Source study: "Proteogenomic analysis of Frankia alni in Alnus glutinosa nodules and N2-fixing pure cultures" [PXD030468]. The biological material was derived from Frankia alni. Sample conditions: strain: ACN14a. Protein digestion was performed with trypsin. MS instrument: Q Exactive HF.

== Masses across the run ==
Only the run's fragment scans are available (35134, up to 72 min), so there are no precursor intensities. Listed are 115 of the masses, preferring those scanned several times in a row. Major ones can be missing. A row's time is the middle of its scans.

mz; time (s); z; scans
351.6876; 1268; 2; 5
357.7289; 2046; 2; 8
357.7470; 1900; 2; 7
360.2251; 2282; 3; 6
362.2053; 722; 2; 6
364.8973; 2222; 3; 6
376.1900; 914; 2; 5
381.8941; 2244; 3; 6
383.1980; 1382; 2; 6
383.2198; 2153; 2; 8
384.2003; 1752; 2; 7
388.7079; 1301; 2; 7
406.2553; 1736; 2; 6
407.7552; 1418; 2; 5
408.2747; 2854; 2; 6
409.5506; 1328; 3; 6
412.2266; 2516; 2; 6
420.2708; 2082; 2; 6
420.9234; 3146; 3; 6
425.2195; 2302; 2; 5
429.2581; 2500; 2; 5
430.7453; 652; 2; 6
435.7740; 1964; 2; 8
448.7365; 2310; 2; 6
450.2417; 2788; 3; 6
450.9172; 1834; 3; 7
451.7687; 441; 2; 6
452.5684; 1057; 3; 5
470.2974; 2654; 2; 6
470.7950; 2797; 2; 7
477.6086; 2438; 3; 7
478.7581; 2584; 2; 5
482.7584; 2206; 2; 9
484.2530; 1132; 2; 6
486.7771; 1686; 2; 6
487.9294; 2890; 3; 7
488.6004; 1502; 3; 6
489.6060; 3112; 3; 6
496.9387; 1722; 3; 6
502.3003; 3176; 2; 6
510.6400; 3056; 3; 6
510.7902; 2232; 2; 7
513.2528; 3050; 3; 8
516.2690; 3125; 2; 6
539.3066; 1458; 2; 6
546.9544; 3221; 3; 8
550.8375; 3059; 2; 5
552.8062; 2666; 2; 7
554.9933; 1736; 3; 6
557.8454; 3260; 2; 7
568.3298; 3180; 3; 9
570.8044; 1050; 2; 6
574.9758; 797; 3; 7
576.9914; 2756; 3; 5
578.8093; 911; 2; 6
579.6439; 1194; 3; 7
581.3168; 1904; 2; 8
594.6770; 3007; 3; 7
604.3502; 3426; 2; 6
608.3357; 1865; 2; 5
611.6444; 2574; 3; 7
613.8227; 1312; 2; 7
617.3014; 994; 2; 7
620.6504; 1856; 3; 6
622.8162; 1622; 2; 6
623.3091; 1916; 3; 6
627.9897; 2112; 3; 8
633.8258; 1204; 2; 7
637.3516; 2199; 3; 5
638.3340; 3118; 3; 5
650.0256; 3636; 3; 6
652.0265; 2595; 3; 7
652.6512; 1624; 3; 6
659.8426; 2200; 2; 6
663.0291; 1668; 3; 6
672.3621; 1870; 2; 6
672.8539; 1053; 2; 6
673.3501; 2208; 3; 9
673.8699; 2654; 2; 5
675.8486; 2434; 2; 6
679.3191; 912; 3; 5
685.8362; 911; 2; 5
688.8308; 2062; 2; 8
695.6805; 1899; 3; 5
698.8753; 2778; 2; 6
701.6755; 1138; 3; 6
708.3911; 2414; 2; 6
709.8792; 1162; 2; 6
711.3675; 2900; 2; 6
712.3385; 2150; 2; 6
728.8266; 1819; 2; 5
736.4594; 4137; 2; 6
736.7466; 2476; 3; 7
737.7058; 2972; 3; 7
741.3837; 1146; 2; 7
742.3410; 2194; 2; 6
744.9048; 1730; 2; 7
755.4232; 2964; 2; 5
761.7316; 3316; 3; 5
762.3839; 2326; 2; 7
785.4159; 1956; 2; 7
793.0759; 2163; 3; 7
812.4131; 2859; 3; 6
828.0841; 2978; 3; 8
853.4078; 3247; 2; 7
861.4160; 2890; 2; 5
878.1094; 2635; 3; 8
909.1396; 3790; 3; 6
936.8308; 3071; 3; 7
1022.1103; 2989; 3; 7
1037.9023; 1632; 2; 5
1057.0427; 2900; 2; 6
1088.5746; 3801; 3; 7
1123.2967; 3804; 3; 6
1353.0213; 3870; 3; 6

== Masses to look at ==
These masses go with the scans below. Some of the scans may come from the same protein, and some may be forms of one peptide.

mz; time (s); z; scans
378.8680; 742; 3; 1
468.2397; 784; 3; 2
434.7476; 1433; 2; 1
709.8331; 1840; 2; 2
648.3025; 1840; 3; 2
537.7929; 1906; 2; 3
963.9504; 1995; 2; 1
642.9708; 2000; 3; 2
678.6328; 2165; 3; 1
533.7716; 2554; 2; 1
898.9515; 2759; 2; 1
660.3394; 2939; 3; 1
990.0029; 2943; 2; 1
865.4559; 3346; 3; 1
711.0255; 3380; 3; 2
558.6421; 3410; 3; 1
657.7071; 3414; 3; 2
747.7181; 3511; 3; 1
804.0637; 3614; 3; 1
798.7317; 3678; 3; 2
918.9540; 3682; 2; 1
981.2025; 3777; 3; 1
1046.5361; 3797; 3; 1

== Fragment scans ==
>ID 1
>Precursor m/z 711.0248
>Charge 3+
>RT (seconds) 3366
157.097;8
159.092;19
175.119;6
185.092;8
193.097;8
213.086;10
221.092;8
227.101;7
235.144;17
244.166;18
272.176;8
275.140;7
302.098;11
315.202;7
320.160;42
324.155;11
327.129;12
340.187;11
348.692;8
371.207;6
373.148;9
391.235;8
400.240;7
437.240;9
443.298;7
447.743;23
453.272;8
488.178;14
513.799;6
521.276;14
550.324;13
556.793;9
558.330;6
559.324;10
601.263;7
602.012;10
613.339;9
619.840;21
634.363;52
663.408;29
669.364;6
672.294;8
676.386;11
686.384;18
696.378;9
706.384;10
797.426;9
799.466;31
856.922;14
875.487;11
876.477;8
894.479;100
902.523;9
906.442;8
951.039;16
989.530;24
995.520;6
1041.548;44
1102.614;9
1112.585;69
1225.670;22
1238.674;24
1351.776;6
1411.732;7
Top hit: VGYVDGEWIAFPTHAELAR
Assignment confidence: 99%
Source protein: Polyribonucleotide nucleotidyltransferase (pnp, Q0RDT1)
Explained peaks:
175.119: y1
559.324: y5
696.378: y6
348.692: y6^2+
797.426: y7
894.479: y8
447.743: y8^2+
1041.548: y9
521.276: y9^2+
1112.585: y10
556.793: y10^2+
1225.670: y11
613.339: y11^2+
856.922: y15^2+
157.097: b2
320.160: b3
193.097: int GY-CO
221.092: int GY
302.098: int DGE
371.207: int WIA
373.148: int GEW
488.178: int DGEW
159.092: immonium W

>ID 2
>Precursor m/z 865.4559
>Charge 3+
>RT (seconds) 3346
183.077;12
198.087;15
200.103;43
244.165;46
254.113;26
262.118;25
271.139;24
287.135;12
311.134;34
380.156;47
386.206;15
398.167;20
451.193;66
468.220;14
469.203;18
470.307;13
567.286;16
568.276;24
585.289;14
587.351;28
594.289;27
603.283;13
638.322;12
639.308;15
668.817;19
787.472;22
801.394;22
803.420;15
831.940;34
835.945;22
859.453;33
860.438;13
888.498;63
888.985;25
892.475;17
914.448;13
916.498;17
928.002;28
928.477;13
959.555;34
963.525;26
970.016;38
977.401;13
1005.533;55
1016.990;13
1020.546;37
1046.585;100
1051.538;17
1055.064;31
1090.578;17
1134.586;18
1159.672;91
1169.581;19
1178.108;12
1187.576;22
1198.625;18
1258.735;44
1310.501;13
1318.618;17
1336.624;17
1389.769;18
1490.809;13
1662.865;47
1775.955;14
Top hit: QAAGSAVAYLGDTMVLSATTVSKQPK
Assignment confidence: 99%
Source protein: Polyribonucleotide nucleotidyltransferase (pnp, Q0RDT1)
Explained peaks:
244.165: y2
587.351: y5
787.472: y7
888.498: y8
959.555: y9
1046.585: y10
1159.672: y11
1258.735: y12
1389.769: y13
1490.809: y14
803.420: y15^2+
1662.865: y16
831.940: y16^2+
1775.955: y17
970.016: y18^2+
1005.533: y19^2+
1055.064: y20^2+
1090.578: y21^2+
200.103: b2
271.139: b3
585.289: b7
1336.624: b14
183.077: b2-NH3
254.113: b3-NH3
311.134: b4-NH3
398.167: b5-NH3
468.220: b6-H2O
469.203: b6-NH3
567.286: b7-H2O
568.276: b7-NH3
638.322: b8-H2O
639.308: b8-NH3
801.394: b9-H2O
1187.576: b13-H2O
1318.618: b14-H2O
859.453: prec-H2O^3+
287.135: int AAGS

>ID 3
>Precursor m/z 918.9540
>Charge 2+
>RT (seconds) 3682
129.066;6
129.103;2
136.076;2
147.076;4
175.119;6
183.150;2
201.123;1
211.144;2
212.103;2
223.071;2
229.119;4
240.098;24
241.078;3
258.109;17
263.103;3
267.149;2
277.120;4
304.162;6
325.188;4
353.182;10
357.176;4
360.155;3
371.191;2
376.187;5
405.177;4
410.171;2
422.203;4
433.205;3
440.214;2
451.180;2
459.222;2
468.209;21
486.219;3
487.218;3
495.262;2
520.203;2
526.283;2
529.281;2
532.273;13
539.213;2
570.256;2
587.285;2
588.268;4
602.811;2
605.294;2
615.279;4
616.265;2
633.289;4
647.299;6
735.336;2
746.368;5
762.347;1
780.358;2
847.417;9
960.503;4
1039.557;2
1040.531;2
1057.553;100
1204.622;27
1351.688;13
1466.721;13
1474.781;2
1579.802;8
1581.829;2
Top hit: EQLDFFPLTVDVEER
Assignment confidence: 99%
Source protein: Polyribonucleotide nucleotidyltransferase (pnp, Q0RDT1)
Explained peaks:
175.119: y1
304.162: y2
433.205: y3
532.273: y4
647.299: y5
746.368: y6
847.417: y7
960.503: y8
1057.553: y9
529.281: y9^2+
1204.622: y10
602.811: y10^2+
1351.688: y11
1466.721: y12
1579.802: y13
258.109: b2
371.191: b3
486.219: b4
633.289: b5
780.358: b6
1040.531: y9-NH3
240.098: b2-H2O
353.182: b3-H2O
468.209: b4-H2O
615.279: b5-H2O
616.265: b5-NH3
762.347: b6-H2O
605.294: a5
183.150: int PL-CO
201.123: int TV
211.144: int PL
229.119: int LD
263.103: int DF
357.176: int QLD
376.187: int LDF
410.171: int DFF

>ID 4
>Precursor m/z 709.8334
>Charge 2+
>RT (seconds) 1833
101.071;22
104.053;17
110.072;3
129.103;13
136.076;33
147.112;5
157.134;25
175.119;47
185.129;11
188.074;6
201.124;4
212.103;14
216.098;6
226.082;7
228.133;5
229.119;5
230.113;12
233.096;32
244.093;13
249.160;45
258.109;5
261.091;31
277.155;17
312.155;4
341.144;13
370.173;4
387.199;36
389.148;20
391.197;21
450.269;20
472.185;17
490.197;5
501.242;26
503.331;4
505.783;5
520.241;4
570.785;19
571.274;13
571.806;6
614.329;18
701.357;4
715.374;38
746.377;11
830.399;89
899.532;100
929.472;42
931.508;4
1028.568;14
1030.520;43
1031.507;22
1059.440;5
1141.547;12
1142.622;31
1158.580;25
Top hit: MEQTVDTLNPDR
Assignment confidence: 99%
Source protein: Polyribonucleotide nucleotidyltransferase (pnp, Q0RDT1)
Explained peaks:
175.119: y1
387.199: y3
501.242: y4
614.329: y5
715.374: y6
830.399: y7
929.472: y8
1030.520: y9
1158.580: y10
261.091: b2
389.148: b3
490.197: b4
370.173: y3-NH3
1141.547: y10-NH3
570.785: y10-H2O^2+
571.274: y10-NH3^2+
472.185: b4-H2O
233.096: a2
201.124: int TV
212.103: int NP
228.133: int LN
230.113: int QT
258.109: int EQ
101.071: immonium Q
104.053: immonium M

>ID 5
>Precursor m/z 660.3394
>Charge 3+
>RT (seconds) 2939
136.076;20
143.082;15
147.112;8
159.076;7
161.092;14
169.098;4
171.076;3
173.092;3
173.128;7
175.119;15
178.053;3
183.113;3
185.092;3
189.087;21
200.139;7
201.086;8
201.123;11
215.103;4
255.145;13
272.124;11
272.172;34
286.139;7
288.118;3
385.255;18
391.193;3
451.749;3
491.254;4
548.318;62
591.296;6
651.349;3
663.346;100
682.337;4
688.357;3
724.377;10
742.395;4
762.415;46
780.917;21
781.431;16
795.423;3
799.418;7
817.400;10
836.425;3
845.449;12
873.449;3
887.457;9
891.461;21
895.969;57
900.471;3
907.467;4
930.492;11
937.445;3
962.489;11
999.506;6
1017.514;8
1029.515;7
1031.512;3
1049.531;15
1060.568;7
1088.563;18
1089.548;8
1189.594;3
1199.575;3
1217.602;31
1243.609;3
Top hit: STTEIRELSAEVDYIPR
Assignment confidence: 99%
Source protein: Polyribonucleotide nucleotidyltransferase (pnp, Q0RDT1)
Explained peaks:
175.119: y1
272.172: y2
385.255: y3
548.318: y4
663.346: y5
762.415: y6
891.461: y7
962.489: y8
1049.531: y9
724.377: y12^2+
780.917: y13^2+
845.449: y14^2+
895.969: y15^2+
189.087: b2
688.357: b6
817.400: b7
930.492: b8
1017.514: b9
1088.563: b10
1217.602: b11
255.145: y2-NH3
873.449: y7-H2O
1031.512: y9-H2O
836.425: y14-H2O^2+
887.457: y15-NH3^2+
171.076: b2-H2O
272.124: b3-H2O
999.506: b9-H2O
1199.575: b11-H2O
161.092: a2
1060.568: a10
159.076: int SA
173.092: int AE-CO
173.128: int LS-CO
183.113: int LS-H2O
201.086: int AE
201.123: int LS
215.103: int VD
288.118: int SAE
491.254: int VDYI
136.076: immonium Y

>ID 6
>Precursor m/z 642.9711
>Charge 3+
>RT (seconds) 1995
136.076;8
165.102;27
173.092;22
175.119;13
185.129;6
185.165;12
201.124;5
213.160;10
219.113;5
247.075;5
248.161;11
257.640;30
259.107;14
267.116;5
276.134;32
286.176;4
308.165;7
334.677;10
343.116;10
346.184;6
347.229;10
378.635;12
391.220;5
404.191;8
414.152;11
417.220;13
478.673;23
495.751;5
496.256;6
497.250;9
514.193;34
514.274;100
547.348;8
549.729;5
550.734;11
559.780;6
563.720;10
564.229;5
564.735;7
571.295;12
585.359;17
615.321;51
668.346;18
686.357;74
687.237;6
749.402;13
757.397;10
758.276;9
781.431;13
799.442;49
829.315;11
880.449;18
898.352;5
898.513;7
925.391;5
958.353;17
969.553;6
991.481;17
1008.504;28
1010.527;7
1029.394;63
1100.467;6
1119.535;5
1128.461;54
Top hit: MDDSTHAAEAVIATPAGNR
Assignment confidence: 99%
Source protein: Polyribonucleotide nucleotidyltransferase (pnp, Q0RDT1)
Explained peaks:
175.119: y1
346.184: y3
417.220: y4
514.274: y5
257.640: y5^2+
615.321: y6
308.165: y6^2+
686.357: y7
799.442: y8
898.513: y9
969.553: y10
247.075: b2
687.237: b6
758.276: b7
829.315: b8
958.353: b9
1029.394: b10
1128.461: b11
564.735: b11^2+
497.250: y5-NH3
668.346: y7-H2O
334.677: y7-H2O^2+
781.431: y8-H2O
391.220: y8-H2O^2+
1100.467: a11
173.092: int AT
185.129: int IA
185.165: int VI-CO
213.160: int VI
286.176: int IAT

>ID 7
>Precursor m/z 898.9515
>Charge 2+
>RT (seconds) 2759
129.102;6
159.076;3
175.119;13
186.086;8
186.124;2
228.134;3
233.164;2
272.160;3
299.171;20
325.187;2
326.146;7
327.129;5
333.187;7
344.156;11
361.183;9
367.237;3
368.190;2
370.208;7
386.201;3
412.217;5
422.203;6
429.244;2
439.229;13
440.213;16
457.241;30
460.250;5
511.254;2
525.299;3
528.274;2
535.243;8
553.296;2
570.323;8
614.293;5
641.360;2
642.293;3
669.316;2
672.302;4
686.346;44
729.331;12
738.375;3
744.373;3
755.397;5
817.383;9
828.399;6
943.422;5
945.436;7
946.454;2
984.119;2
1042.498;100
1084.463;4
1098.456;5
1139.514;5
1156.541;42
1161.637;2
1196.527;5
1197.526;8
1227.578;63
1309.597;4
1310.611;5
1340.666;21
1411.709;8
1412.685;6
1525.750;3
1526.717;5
Top hit: SAINAIANPQMPEVGER
Assignment confidence: 99%
Source protein: Polyribonucleotide nucleotidyltransferase (pnp, Q0RDT1)
Explained peaks:
175.119: y1
361.183: y3
460.250: y4
686.346: y6
817.383: y7
945.436: y8
1042.498: y9
1156.541: y10
1227.578: y11
614.293: y11^2+
1340.666: y12
1411.709: y13
1525.750: y14
159.076: b2
272.160: b3
386.201: b4
457.241: b5
570.323: b6
641.360: b7
755.397: b8
344.156: y3-NH3
669.316: y6-NH3
1139.514: y10-NH3
368.190: b4-H2O
439.229: b5-H2O
440.213: b5-NH3
553.296: b6-NH3
738.375: b8-NH3
429.244: a5
186.086: int NA
228.134: int IN
299.171: int AIN
370.208: int AINA

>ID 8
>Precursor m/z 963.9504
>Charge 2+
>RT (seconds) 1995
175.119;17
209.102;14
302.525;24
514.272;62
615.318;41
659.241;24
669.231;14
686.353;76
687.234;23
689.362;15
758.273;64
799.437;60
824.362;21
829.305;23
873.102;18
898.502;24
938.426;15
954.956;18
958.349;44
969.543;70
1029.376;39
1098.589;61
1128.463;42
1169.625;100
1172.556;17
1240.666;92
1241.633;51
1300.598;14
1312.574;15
Same neutral mass as scan 6, at another charge and at about the same time. Shared peaks include scan 6's b11, y1, y5, y6, y7, y8, y9 and y10.
Top hit: MDDSTHAAEAVIATPAGNR
Assignment confidence: 99%
Source protein: Polyribonucleotide nucleotidyltransferase (pnp, Q0RDT1)
Explained peaks:
175.119: y1
514.272: y5
615.318: y6
686.353: y7
799.437: y8
898.502: y9
969.543: y10
1098.589: y11
1169.625: y12
1240.666: y13
689.362: y14^2+
687.234: b6
758.273: b7
829.305: b8
958.349: b9
1029.376: b10
1128.463: b11
1312.574: b13
669.231: b6-H2O
659.241: a6
954.956: prec-H2O^2+
209.102: int HA

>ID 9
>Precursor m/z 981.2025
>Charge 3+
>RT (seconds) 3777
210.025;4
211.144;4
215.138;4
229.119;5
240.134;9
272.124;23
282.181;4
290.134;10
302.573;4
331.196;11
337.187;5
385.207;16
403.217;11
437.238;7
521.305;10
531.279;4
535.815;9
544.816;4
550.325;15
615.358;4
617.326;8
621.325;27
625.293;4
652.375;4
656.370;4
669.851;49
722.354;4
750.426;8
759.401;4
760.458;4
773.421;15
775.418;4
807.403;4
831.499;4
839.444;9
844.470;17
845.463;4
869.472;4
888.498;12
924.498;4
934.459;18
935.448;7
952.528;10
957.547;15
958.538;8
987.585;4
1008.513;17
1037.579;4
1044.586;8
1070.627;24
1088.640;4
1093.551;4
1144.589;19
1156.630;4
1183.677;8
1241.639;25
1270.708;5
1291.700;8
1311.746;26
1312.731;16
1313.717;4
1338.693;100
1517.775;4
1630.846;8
Top hit: DFVTALQLDTKLDGIPASVLASALQQAR
Assignment confidence: 90%
Source protein: Polyribonucleotide nucleotidyltransferase (pnp, Q0RDT1)
Explained peaks:
615.358: y5
773.421: y7
844.470: y8
957.547: y9
1311.746: y13
656.370: y13^2+
888.498: b8
1517.775: b14
759.401: b14^2+
1630.846: b15

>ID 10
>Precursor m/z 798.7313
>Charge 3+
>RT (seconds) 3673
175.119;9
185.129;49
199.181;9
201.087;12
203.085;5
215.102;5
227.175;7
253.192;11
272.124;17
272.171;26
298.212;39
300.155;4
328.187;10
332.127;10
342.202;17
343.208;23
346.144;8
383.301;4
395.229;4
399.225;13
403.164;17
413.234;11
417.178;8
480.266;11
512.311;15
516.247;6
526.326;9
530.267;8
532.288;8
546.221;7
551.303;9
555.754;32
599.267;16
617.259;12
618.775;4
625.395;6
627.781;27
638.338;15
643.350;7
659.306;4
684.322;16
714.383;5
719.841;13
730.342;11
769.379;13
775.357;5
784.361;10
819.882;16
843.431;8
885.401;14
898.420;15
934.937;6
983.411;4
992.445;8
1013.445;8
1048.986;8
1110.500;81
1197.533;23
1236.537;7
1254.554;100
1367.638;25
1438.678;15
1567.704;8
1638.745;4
Top hit: LAILDVMAEAIGSPDEMSAHAPR
Assignment confidence: 99%
Source protein: Polyribonucleotide nucleotidyltransferase (pnp, Q0RDT1)
Explained peaks:
175.119: y1
272.171: y2
343.208: y3
480.266: y4
551.303: y5
638.338: y6
769.379: y7
898.420: y8
1013.445: y9
1110.500: y10
555.754: y10^2+
1197.533: y11
599.267: y11^2+
1254.554: y12
627.781: y12^2+
1367.638: y13
684.322: y13^2+
1438.678: y14
719.841: y14^2+
1567.704: y15
784.361: y15^2+
1638.745: y16
819.882: y16^2+
885.401: y17^2+
934.937: y18^2+
992.445: y19^2+
1048.986: y20^2+
185.129: b2
298.212: b3
526.326: b5
625.395: b6
1236.537: y12-H2O
618.775: y12-H2O^2+
775.357: y15-H2O^2+
199.181: int IL-CO
201.087: int AE
203.085: int MA
215.102: int DV
227.175: int IL
272.124: int AEA
328.187: int LDV
332.127: int MAE
342.202: int ILD
346.144: int DVM
403.164: int MAEA
417.178: int DVMA

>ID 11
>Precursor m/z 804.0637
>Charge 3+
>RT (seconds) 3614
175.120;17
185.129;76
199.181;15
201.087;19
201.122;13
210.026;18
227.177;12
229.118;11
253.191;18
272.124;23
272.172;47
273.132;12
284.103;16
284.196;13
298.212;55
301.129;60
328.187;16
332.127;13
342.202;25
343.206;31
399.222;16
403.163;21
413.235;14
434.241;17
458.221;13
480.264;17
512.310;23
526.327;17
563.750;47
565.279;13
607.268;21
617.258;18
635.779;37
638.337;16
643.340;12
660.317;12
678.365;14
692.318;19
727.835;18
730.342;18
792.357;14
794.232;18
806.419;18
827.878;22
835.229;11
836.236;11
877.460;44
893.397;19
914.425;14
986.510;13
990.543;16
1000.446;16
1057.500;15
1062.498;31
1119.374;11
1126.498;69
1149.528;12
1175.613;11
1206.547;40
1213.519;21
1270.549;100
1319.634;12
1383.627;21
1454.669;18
Relative to scan 10, this peptide measures about 16.00 Da heavier. The peaks in common include scan 10's b2, b3, b5, y1, y2, y3, y4 and y6. Shifted by that mass, divided by the ion's charge: scan 10's y8 to 914.425, y10 to 1126.498, y10^2+ to 563.750, y11 to 1213.519, y11^2+ to 607.268.
Top hit: LAILDVMAEAIGSPDEM[+15.9949]SAHAPR
Assignment confidence: 99%
Source protein: Polyribonucleotide nucleotidyltransferase (pnp, Q0RDT1)
Explained peaks:
175.120: y1
272.172: y2
343.206: y3
480.264: y4
638.337: y6
914.425: y8
1126.498: y10
563.750: y10^2+
1213.519: y11
607.268: y11^2+
1270.549: y12
635.779: y12^2+
1383.627: y13
692.318: y13^2+
1454.669: y14
727.835: y14^2+
792.357: y15^2+
827.878: y16^2+
893.397: y17^2+
1000.446: y19^2+
185.129: b2
298.212: b3
526.327: b5
1062.498: y10-CH4SO
1149.528: y11-CH4SO
1206.547: y12-CH4SO
1319.634: y13-CH4SO
660.317: y13-CH4SO^2+
199.181: int IL-CO
201.087: int AE
201.122: int LD-CO
227.177: int IL
229.118: int LD
272.124: int AEA
328.187: int LDV
332.127: int MAE
342.202: int ILD
403.163: int MAEA

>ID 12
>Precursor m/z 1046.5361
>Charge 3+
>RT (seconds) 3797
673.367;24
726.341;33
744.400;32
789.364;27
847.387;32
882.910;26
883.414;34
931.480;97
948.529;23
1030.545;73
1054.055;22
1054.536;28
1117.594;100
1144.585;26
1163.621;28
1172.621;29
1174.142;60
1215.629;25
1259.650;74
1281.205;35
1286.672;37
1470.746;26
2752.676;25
Top hit: EFPVFIDHHDDVLEALSAAVGDELSAALR isolated at M+1
Assignment confidence: 90%
Source protein: Polyribonucleotide nucleotidyltransferase (pnp, Q0RDT1)
Explained peaks:
931.480: y9
1030.545: y10
1172.621: y12
1259.650: y13
847.387: b14^2+
882.910: b15^2+
883.414: b15^2+ isotope

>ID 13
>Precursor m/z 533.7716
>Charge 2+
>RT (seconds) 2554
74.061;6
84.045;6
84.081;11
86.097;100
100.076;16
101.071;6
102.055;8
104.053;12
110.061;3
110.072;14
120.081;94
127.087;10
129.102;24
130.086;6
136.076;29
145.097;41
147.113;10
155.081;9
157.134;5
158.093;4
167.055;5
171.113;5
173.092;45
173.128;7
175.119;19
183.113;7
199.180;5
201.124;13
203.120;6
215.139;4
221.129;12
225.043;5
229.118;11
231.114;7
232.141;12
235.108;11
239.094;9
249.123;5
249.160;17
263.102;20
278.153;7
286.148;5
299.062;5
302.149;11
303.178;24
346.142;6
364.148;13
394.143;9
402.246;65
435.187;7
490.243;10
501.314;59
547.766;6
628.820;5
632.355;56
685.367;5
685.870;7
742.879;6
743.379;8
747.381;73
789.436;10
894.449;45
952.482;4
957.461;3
Top hit: ATFDMVVAGR
Assignment confidence: 99%
Source protein: Polyribonucleotide nucleotidyltransferase (pnp, Q0RDT1)
Explained peaks:
175.119: y1
232.141: y2
303.178: y3
402.246: y4
501.314: y5
632.355: y6
747.381: y7
894.449: y8
173.092: b2
435.187: b4
158.093: y1-NH3
286.148: y3-NH3
155.081: b2-H2O
302.149: b3-H2O
145.097: a2
171.113: int VA
203.120: int MV-CO
221.129: int TF-CO
231.114: int MV
235.108: int FD-CO
249.123: int TF
263.102: int FD
346.142: int DMV
364.148: int TFD
394.143: int FDM
74.061: immonium T
104.053: immonium M
120.081: immonium F

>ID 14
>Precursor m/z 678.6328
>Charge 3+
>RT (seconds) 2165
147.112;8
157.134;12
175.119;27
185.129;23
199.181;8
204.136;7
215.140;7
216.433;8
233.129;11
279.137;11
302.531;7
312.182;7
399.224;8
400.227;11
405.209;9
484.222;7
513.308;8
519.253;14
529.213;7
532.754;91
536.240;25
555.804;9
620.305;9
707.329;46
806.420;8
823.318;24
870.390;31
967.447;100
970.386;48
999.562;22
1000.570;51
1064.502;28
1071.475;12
Top hit: YMHNYNFPPYSTGETGR
Assignment confidence: 99%
Source protein: Polyribonucleotide nucleotidyltransferase (pnp, Q0RDT1)
Explained peaks:
175.119: y1
519.253: y5
620.305: y6
707.329: y7
870.390: y8
967.447: y9
484.222: y9^2+
1064.502: y10
532.754: y10^2+
823.318: b6
970.386: b7
529.213: int HNYN

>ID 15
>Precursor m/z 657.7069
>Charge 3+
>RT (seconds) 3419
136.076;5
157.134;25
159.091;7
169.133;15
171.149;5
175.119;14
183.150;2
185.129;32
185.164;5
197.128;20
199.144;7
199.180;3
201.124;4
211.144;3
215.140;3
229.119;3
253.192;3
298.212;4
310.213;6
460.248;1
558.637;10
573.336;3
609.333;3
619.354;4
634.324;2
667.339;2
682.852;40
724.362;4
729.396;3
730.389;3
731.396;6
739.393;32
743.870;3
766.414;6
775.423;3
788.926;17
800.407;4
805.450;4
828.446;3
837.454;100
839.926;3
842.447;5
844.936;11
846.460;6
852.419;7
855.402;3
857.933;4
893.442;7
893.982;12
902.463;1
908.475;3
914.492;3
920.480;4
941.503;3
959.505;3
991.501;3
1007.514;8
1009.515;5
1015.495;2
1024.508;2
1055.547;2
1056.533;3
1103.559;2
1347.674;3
Top hit: ALLPVLPSREEFPYAIR
Assignment confidence: 99%
Source protein: Polyribonucleotide nucleotidyltransferase (pnp, Q0RDT1)
Explained peaks:
175.119: y1
619.354: y5
1024.508: y8
634.324: y10^2+
682.852: y11^2+
739.393: y12^2+
788.926: y13^2+
837.454: y14^2+
558.637: y14^3+
185.129: b2
298.212: b3
1347.674: y11-NH3
730.389: y12-H2O^2+
828.446: y14-H2O^2+
157.134: a2
169.133: int PV-CO
183.150: int LP-CO
197.128: int PV
211.144: int LP
310.213: int LPV
136.076: immonium Y
Another precursor seems to contribute: HSLLGASGEISDFQEILR (3+), giving y6 805.450, b9 852.419, y7 920.480, y8 1007.514

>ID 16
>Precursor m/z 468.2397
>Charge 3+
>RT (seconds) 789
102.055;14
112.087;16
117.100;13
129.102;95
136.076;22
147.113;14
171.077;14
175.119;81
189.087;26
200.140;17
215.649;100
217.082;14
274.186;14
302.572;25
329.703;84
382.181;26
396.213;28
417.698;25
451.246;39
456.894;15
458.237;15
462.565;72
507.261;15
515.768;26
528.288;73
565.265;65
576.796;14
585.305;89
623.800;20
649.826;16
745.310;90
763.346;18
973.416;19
Top hit: SERENELDRVR
Assignment confidence: 99%
Source protein: Polyribonucleotide nucleotidyltransferase (pnp, Q0RDT1)
Explained peaks:
175.119: y1
274.186: y2
215.649: y3^2+
329.703: y5^2+
451.246: y7^2+
515.768: y8^2+
396.213: y9^3+
217.082: b2
745.310: b6
973.416: b8
565.265: b9^2+
528.288: y4-NH3
585.305: y9-NH3^2+
649.826: y10-NH3^2+
189.087: a2
462.565: prec-NH3^3+
102.055: immonium E
112.087: immonium R-NH3

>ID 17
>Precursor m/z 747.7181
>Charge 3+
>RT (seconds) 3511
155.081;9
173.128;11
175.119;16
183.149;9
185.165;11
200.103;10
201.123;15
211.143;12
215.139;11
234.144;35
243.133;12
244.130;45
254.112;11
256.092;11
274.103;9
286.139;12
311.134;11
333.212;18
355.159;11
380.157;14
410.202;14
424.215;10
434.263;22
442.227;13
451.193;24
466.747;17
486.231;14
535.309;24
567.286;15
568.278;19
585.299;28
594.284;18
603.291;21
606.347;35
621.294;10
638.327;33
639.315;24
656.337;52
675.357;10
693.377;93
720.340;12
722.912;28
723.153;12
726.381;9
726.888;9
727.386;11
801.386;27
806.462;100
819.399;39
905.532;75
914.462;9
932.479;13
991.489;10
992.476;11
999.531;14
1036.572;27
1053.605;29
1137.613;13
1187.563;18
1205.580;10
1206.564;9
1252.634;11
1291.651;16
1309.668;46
Relative to scan 2, the neutral mass is about 353.21 Da lighter. Recurring here: scan 2's b2 and b7. Shifted by that mass: scan 2's y5 to 234.144 (y2 here), y7 to 434.263 (y4 here), y9 to 606.347 (y6 here), y10 to 693.377 (y7 here), y11 to 806.462 (y8 here).
Top hit: QAAGSAVAYLGDTMVLSATTVSK
Assignment confidence: 99%
Source protein: Polyribonucleotide nucleotidyltransferase (pnp, Q0RDT1)
Explained peaks:
234.144: y2
333.212: y3
434.263: y4
535.309: y5
606.347: y6
693.377: y7
806.462: y8
905.532: y9
1036.572: y10
1137.613: y11
1252.634: y12
1309.668: y13
200.103: b2
486.231: b6
585.299: b7
656.337: b8
819.399: b9
932.479: b10
1205.580: b13
1291.651: y13-H2O
254.112: b3-NH3
311.134: b4-NH3
567.286: b7-H2O
568.278: b7-NH3
638.327: b8-H2O
639.315: b8-NH3
801.386: b9-H2O
1187.563: b13-H2O
173.128: int LS-CO
201.123: int LS
256.092: int GDT-H2O
274.103: int GDT
286.139: int LGD

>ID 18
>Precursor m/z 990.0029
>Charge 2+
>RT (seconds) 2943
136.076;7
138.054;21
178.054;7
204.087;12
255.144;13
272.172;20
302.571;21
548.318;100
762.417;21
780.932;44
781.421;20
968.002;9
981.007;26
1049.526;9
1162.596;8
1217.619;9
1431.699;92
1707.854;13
The same neutral mass as scan 5, in a different charge state and at about the same time. Shared peaks include that scan's b11, y2, y4, y6, y9 and y13^2+.
Top hit: STTEIRELSAEVDYIPR
Assignment confidence: 90%
Source protein: Polyribonucleotide nucleotidyltransferase (pnp, Q0RDT1)
Explained peaks:
272.172: y2
548.318: y4
762.417: y6
1049.526: y9
1162.596: y10
780.932: y13^2+
1217.619: b11
1431.699: b13
1707.854: b15
255.144: y2-NH3
981.007: prec-H2O^2+
136.076: immonium Y

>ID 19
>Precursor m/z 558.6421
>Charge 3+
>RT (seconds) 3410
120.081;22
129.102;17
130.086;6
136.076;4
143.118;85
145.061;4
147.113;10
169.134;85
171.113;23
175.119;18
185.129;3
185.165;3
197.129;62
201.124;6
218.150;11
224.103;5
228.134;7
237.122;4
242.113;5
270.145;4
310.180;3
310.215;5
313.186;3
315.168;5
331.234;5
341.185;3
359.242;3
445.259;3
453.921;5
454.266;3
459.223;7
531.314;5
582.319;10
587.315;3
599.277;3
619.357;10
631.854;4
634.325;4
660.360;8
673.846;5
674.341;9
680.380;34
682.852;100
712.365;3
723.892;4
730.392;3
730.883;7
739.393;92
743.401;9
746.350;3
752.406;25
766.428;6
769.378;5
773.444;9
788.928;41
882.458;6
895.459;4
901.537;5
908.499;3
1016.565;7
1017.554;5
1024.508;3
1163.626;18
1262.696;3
Relative to scan 15, the neutral mass is about 297.19 Da lighter. Recurring here: that scan's y1, y5, y8, y10^2+, y11^2+, y12^2+ and y13^2+.
Top hit: PVLPSREEFPYAIR
Assignment confidence: 99%
Source protein: Polyribonucleotide nucleotidyltransferase (pnp, Q0RDT1)
Explained peaks:
175.119: y1
359.242: y3
619.357: y5
310.180: y5^2+
766.428: y6
895.459: y7
1024.508: y8
634.325: y10^2+
682.852: y11^2+
739.393: y12^2+
788.928: y13^2+
197.129: b2
310.215: b3
673.846: y11-H2O^2+
674.341: y11-NH3^2+
730.392: y12-H2O^2+
730.883: y12-NH3^2+
169.134: a2
185.129: int AI
599.277: int PSREE
746.350: int PSREEF
120.081: immonium F
136.076: immonium Y

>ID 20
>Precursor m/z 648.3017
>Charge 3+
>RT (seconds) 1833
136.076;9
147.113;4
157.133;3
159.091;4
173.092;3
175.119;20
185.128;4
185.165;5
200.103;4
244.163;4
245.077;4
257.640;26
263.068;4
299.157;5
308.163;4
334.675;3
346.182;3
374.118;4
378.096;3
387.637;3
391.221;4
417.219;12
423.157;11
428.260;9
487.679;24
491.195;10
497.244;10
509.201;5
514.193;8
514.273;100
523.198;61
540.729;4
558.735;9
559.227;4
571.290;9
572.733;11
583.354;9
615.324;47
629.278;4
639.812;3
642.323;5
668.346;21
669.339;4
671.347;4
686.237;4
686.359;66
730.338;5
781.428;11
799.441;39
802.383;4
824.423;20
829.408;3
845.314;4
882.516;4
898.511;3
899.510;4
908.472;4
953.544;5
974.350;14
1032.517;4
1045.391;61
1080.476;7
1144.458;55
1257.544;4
Relative to scan 6, the neutral mass is about 15.99 Da heavier. The peaks in common include scan 6's y4, y5, y5^2+, y6, y6^2+, y7, y8 and y9. Moved by the same mass: scan 6's b2 to 263.068, b8 to 845.314, b9 to 974.350, b10 to 1045.391, b11 to 1144.458.
Top hit: M[+15.9949]DDSTHAAEAVIATPAGNR
Assignment confidence: 99%
Source protein: Polyribonucleotide nucleotidyltransferase (pnp, Q0RDT1)
Explained peaks:
175.119: y1
346.182: y3
417.219: y4
514.273: y5
257.640: y5^2+
615.324: y6
308.163: y6^2+
686.359: y7
799.441: y8
898.511: y9
263.068: b2
378.096: b3
387.637: b7^2+
845.314: b8
423.157: b8^2+
974.350: b9
487.679: b9^2+
1045.391: b10
523.198: b10^2+
1144.458: b11
572.733: b11^2+
1257.544: b12
629.278: b12^2+
497.244: y5-NH3
299.157: y6-H2O^2+
668.346: y7-H2O
669.339: y7-NH3
334.675: y7-H2O^2+
781.428: y8-H2O
391.221: y8-H2O^2+
514.193: b10-H2O^2+
157.133: int IA-CO
173.092: int AT
185.128: int IA

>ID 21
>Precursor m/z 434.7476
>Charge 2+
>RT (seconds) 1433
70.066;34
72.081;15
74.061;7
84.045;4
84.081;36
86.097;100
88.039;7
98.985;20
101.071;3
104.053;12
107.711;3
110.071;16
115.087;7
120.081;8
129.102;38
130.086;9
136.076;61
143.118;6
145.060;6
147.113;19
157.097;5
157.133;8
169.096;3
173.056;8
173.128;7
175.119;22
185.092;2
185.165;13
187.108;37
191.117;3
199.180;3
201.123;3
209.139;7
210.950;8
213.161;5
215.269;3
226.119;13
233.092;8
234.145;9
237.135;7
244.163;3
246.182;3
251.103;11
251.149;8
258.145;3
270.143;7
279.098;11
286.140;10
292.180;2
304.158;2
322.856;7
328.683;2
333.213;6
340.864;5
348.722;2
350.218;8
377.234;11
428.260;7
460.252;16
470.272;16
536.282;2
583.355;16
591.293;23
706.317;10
Top hit: DGLLHVSK
Assignment confidence: 99%
Source protein: Polyribonucleotide nucleotidyltransferase (pnp, Q0RDT1)
Explained peaks:
147.113: y1
234.145: y2
333.213: y3
470.272: y4
583.355: y5
292.180: y5^2+
348.722: y6^2+
377.234: y7^2+
173.056: b2
286.140: b3
536.282: b5
129.102: y1-H2O
130.086: y1-NH3
88.039: a1
145.060: a2
258.145: a3
350.218: int LHV
72.081: immonium V
84.081: immonium K-NH3
86.097: immonium L/I
110.071: immonium H

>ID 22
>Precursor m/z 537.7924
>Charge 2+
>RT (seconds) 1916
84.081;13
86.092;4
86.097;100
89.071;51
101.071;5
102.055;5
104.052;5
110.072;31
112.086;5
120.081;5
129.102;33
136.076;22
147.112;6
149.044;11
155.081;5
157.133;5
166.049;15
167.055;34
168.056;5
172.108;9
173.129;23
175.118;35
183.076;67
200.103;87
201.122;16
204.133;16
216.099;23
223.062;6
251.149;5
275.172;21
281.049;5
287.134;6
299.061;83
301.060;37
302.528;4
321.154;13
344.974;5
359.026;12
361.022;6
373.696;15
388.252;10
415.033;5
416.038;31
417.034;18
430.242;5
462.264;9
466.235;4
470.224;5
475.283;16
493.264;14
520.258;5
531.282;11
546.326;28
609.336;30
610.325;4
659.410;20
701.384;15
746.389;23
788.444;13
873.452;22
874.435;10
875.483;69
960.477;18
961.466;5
Top hit: AQSELASLAGK
Assignment confidence: 99%
Source protein: Polyribonucleotide nucleotidyltransferase (pnp, Q0RDT1)
Explained peaks:
147.112: y1
204.133: y2
275.172: y3
388.252: y4
475.283: y5
546.326: y6
659.410: y7
788.444: y8
875.483: y9
200.103: b2
287.134: b3
129.102: y1-H2O
493.264: y10-H2O^2+
183.076: b2-NH3
172.108: a2
84.081: immonium K-NH3
86.097: immonium L/I
101.071: immonium Q
102.055: immonium E

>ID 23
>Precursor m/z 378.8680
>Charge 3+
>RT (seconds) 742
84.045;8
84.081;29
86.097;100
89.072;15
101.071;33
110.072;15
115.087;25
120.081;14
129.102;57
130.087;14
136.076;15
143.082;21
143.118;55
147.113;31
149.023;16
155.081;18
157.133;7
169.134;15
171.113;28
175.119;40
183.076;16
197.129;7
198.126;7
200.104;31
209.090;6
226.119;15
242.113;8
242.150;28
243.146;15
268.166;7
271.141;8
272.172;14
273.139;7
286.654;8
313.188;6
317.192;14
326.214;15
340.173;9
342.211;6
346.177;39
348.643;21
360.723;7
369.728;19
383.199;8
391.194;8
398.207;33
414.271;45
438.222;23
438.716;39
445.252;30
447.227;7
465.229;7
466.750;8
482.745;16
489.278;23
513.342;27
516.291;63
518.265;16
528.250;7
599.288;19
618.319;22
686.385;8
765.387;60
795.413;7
Top hit: VAAQFEGREK
Assignment confidence: 99%
Source protein: Polyribonucleotide nucleotidyltransferase (pnp, Q0RDT1)
Explained peaks:
147.113: y1
489.278: y4
618.319: y5
765.387: y6
383.199: y6^2+
447.227: y7^2+
482.745: y8^2+
518.265: y9^2+
171.113: b2
242.150: b3
129.102: y1-H2O
130.087: y1-NH3
438.222: y7-H2O^2+
438.716: y7-NH3^2+
143.118: a2
271.141: int AAQ
84.045: immonium E-H2O
84.081: immonium K-NH3
101.071: immonium Q
120.081: immonium F

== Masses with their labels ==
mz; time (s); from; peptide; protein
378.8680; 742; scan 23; VAAQFEGREK; pnp
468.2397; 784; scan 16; SERENELDRVR; pnp
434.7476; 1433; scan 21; DGLLHVSK; pnp
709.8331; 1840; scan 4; MEQTVDTLNPDR; pnp
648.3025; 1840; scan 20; M[+15.9949]DDSTHAAEAVIATPAGNR; pnp
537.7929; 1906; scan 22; AQSELASLAGK; pnp
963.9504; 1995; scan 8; MDDSTHAAEAVIATPAGNR; pnp
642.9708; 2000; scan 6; MDDSTHAAEAVIATPAGNR; pnp
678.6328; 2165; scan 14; YMHNYNFPPYSTGETGR; pnp
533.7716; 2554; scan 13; ATFDMVVAGR; pnp
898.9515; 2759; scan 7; SAINAIANPQMPEVGER; pnp
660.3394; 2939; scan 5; STTEIRELSAEVDYIPR; pnp
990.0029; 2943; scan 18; STTEIRELSAEVDYIPR; pnp
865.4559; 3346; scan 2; QAAGSAVAYLGDTMVLSATTVSKQPK; pnp
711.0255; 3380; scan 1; VGYVDGEWIAFPTHAELAR; pnp
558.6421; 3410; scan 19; PVLPSREEFPYAIR; pnp
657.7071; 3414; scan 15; ALLPVLPSREEFPYAIR; pnp
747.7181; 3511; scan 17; QAAGSAVAYLGDTMVLSATTVSK; pnp
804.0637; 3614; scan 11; LAILDVMAEAIGSPDEM[+15.9949]SAHAPR; pnp
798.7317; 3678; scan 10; LAILDVMAEAIGSPDEMSAHAPR; pnp
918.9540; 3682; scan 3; EQLDFFPLTVDVEER; pnp
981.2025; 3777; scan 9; DFVTALQLDTKLDGIPASVLASALQQAR; pnp
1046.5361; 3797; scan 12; EFPVFIDHHDDVLEALSAAVGDELSAALR isolated at M+1; pnp

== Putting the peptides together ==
- Scans 1, 2, 3, 4, 5, 6, 7, 8, 9, 10, 11, 12, 13, 14, 15, 16, 17, 18, 19, 20, 21, 22 and 23: 19 peptides of Polyribonucleotide nucleotidyltransferase (pnp, Q0RDT1). These scans cover residues 1-19, 31-71, 159-187, 241-251, 256-284, 289-299, 306-315, 344-360, 385-396, 400-416, 434-450, 524-551, 555-577, 633-649 and 671-678 of its 729 residues.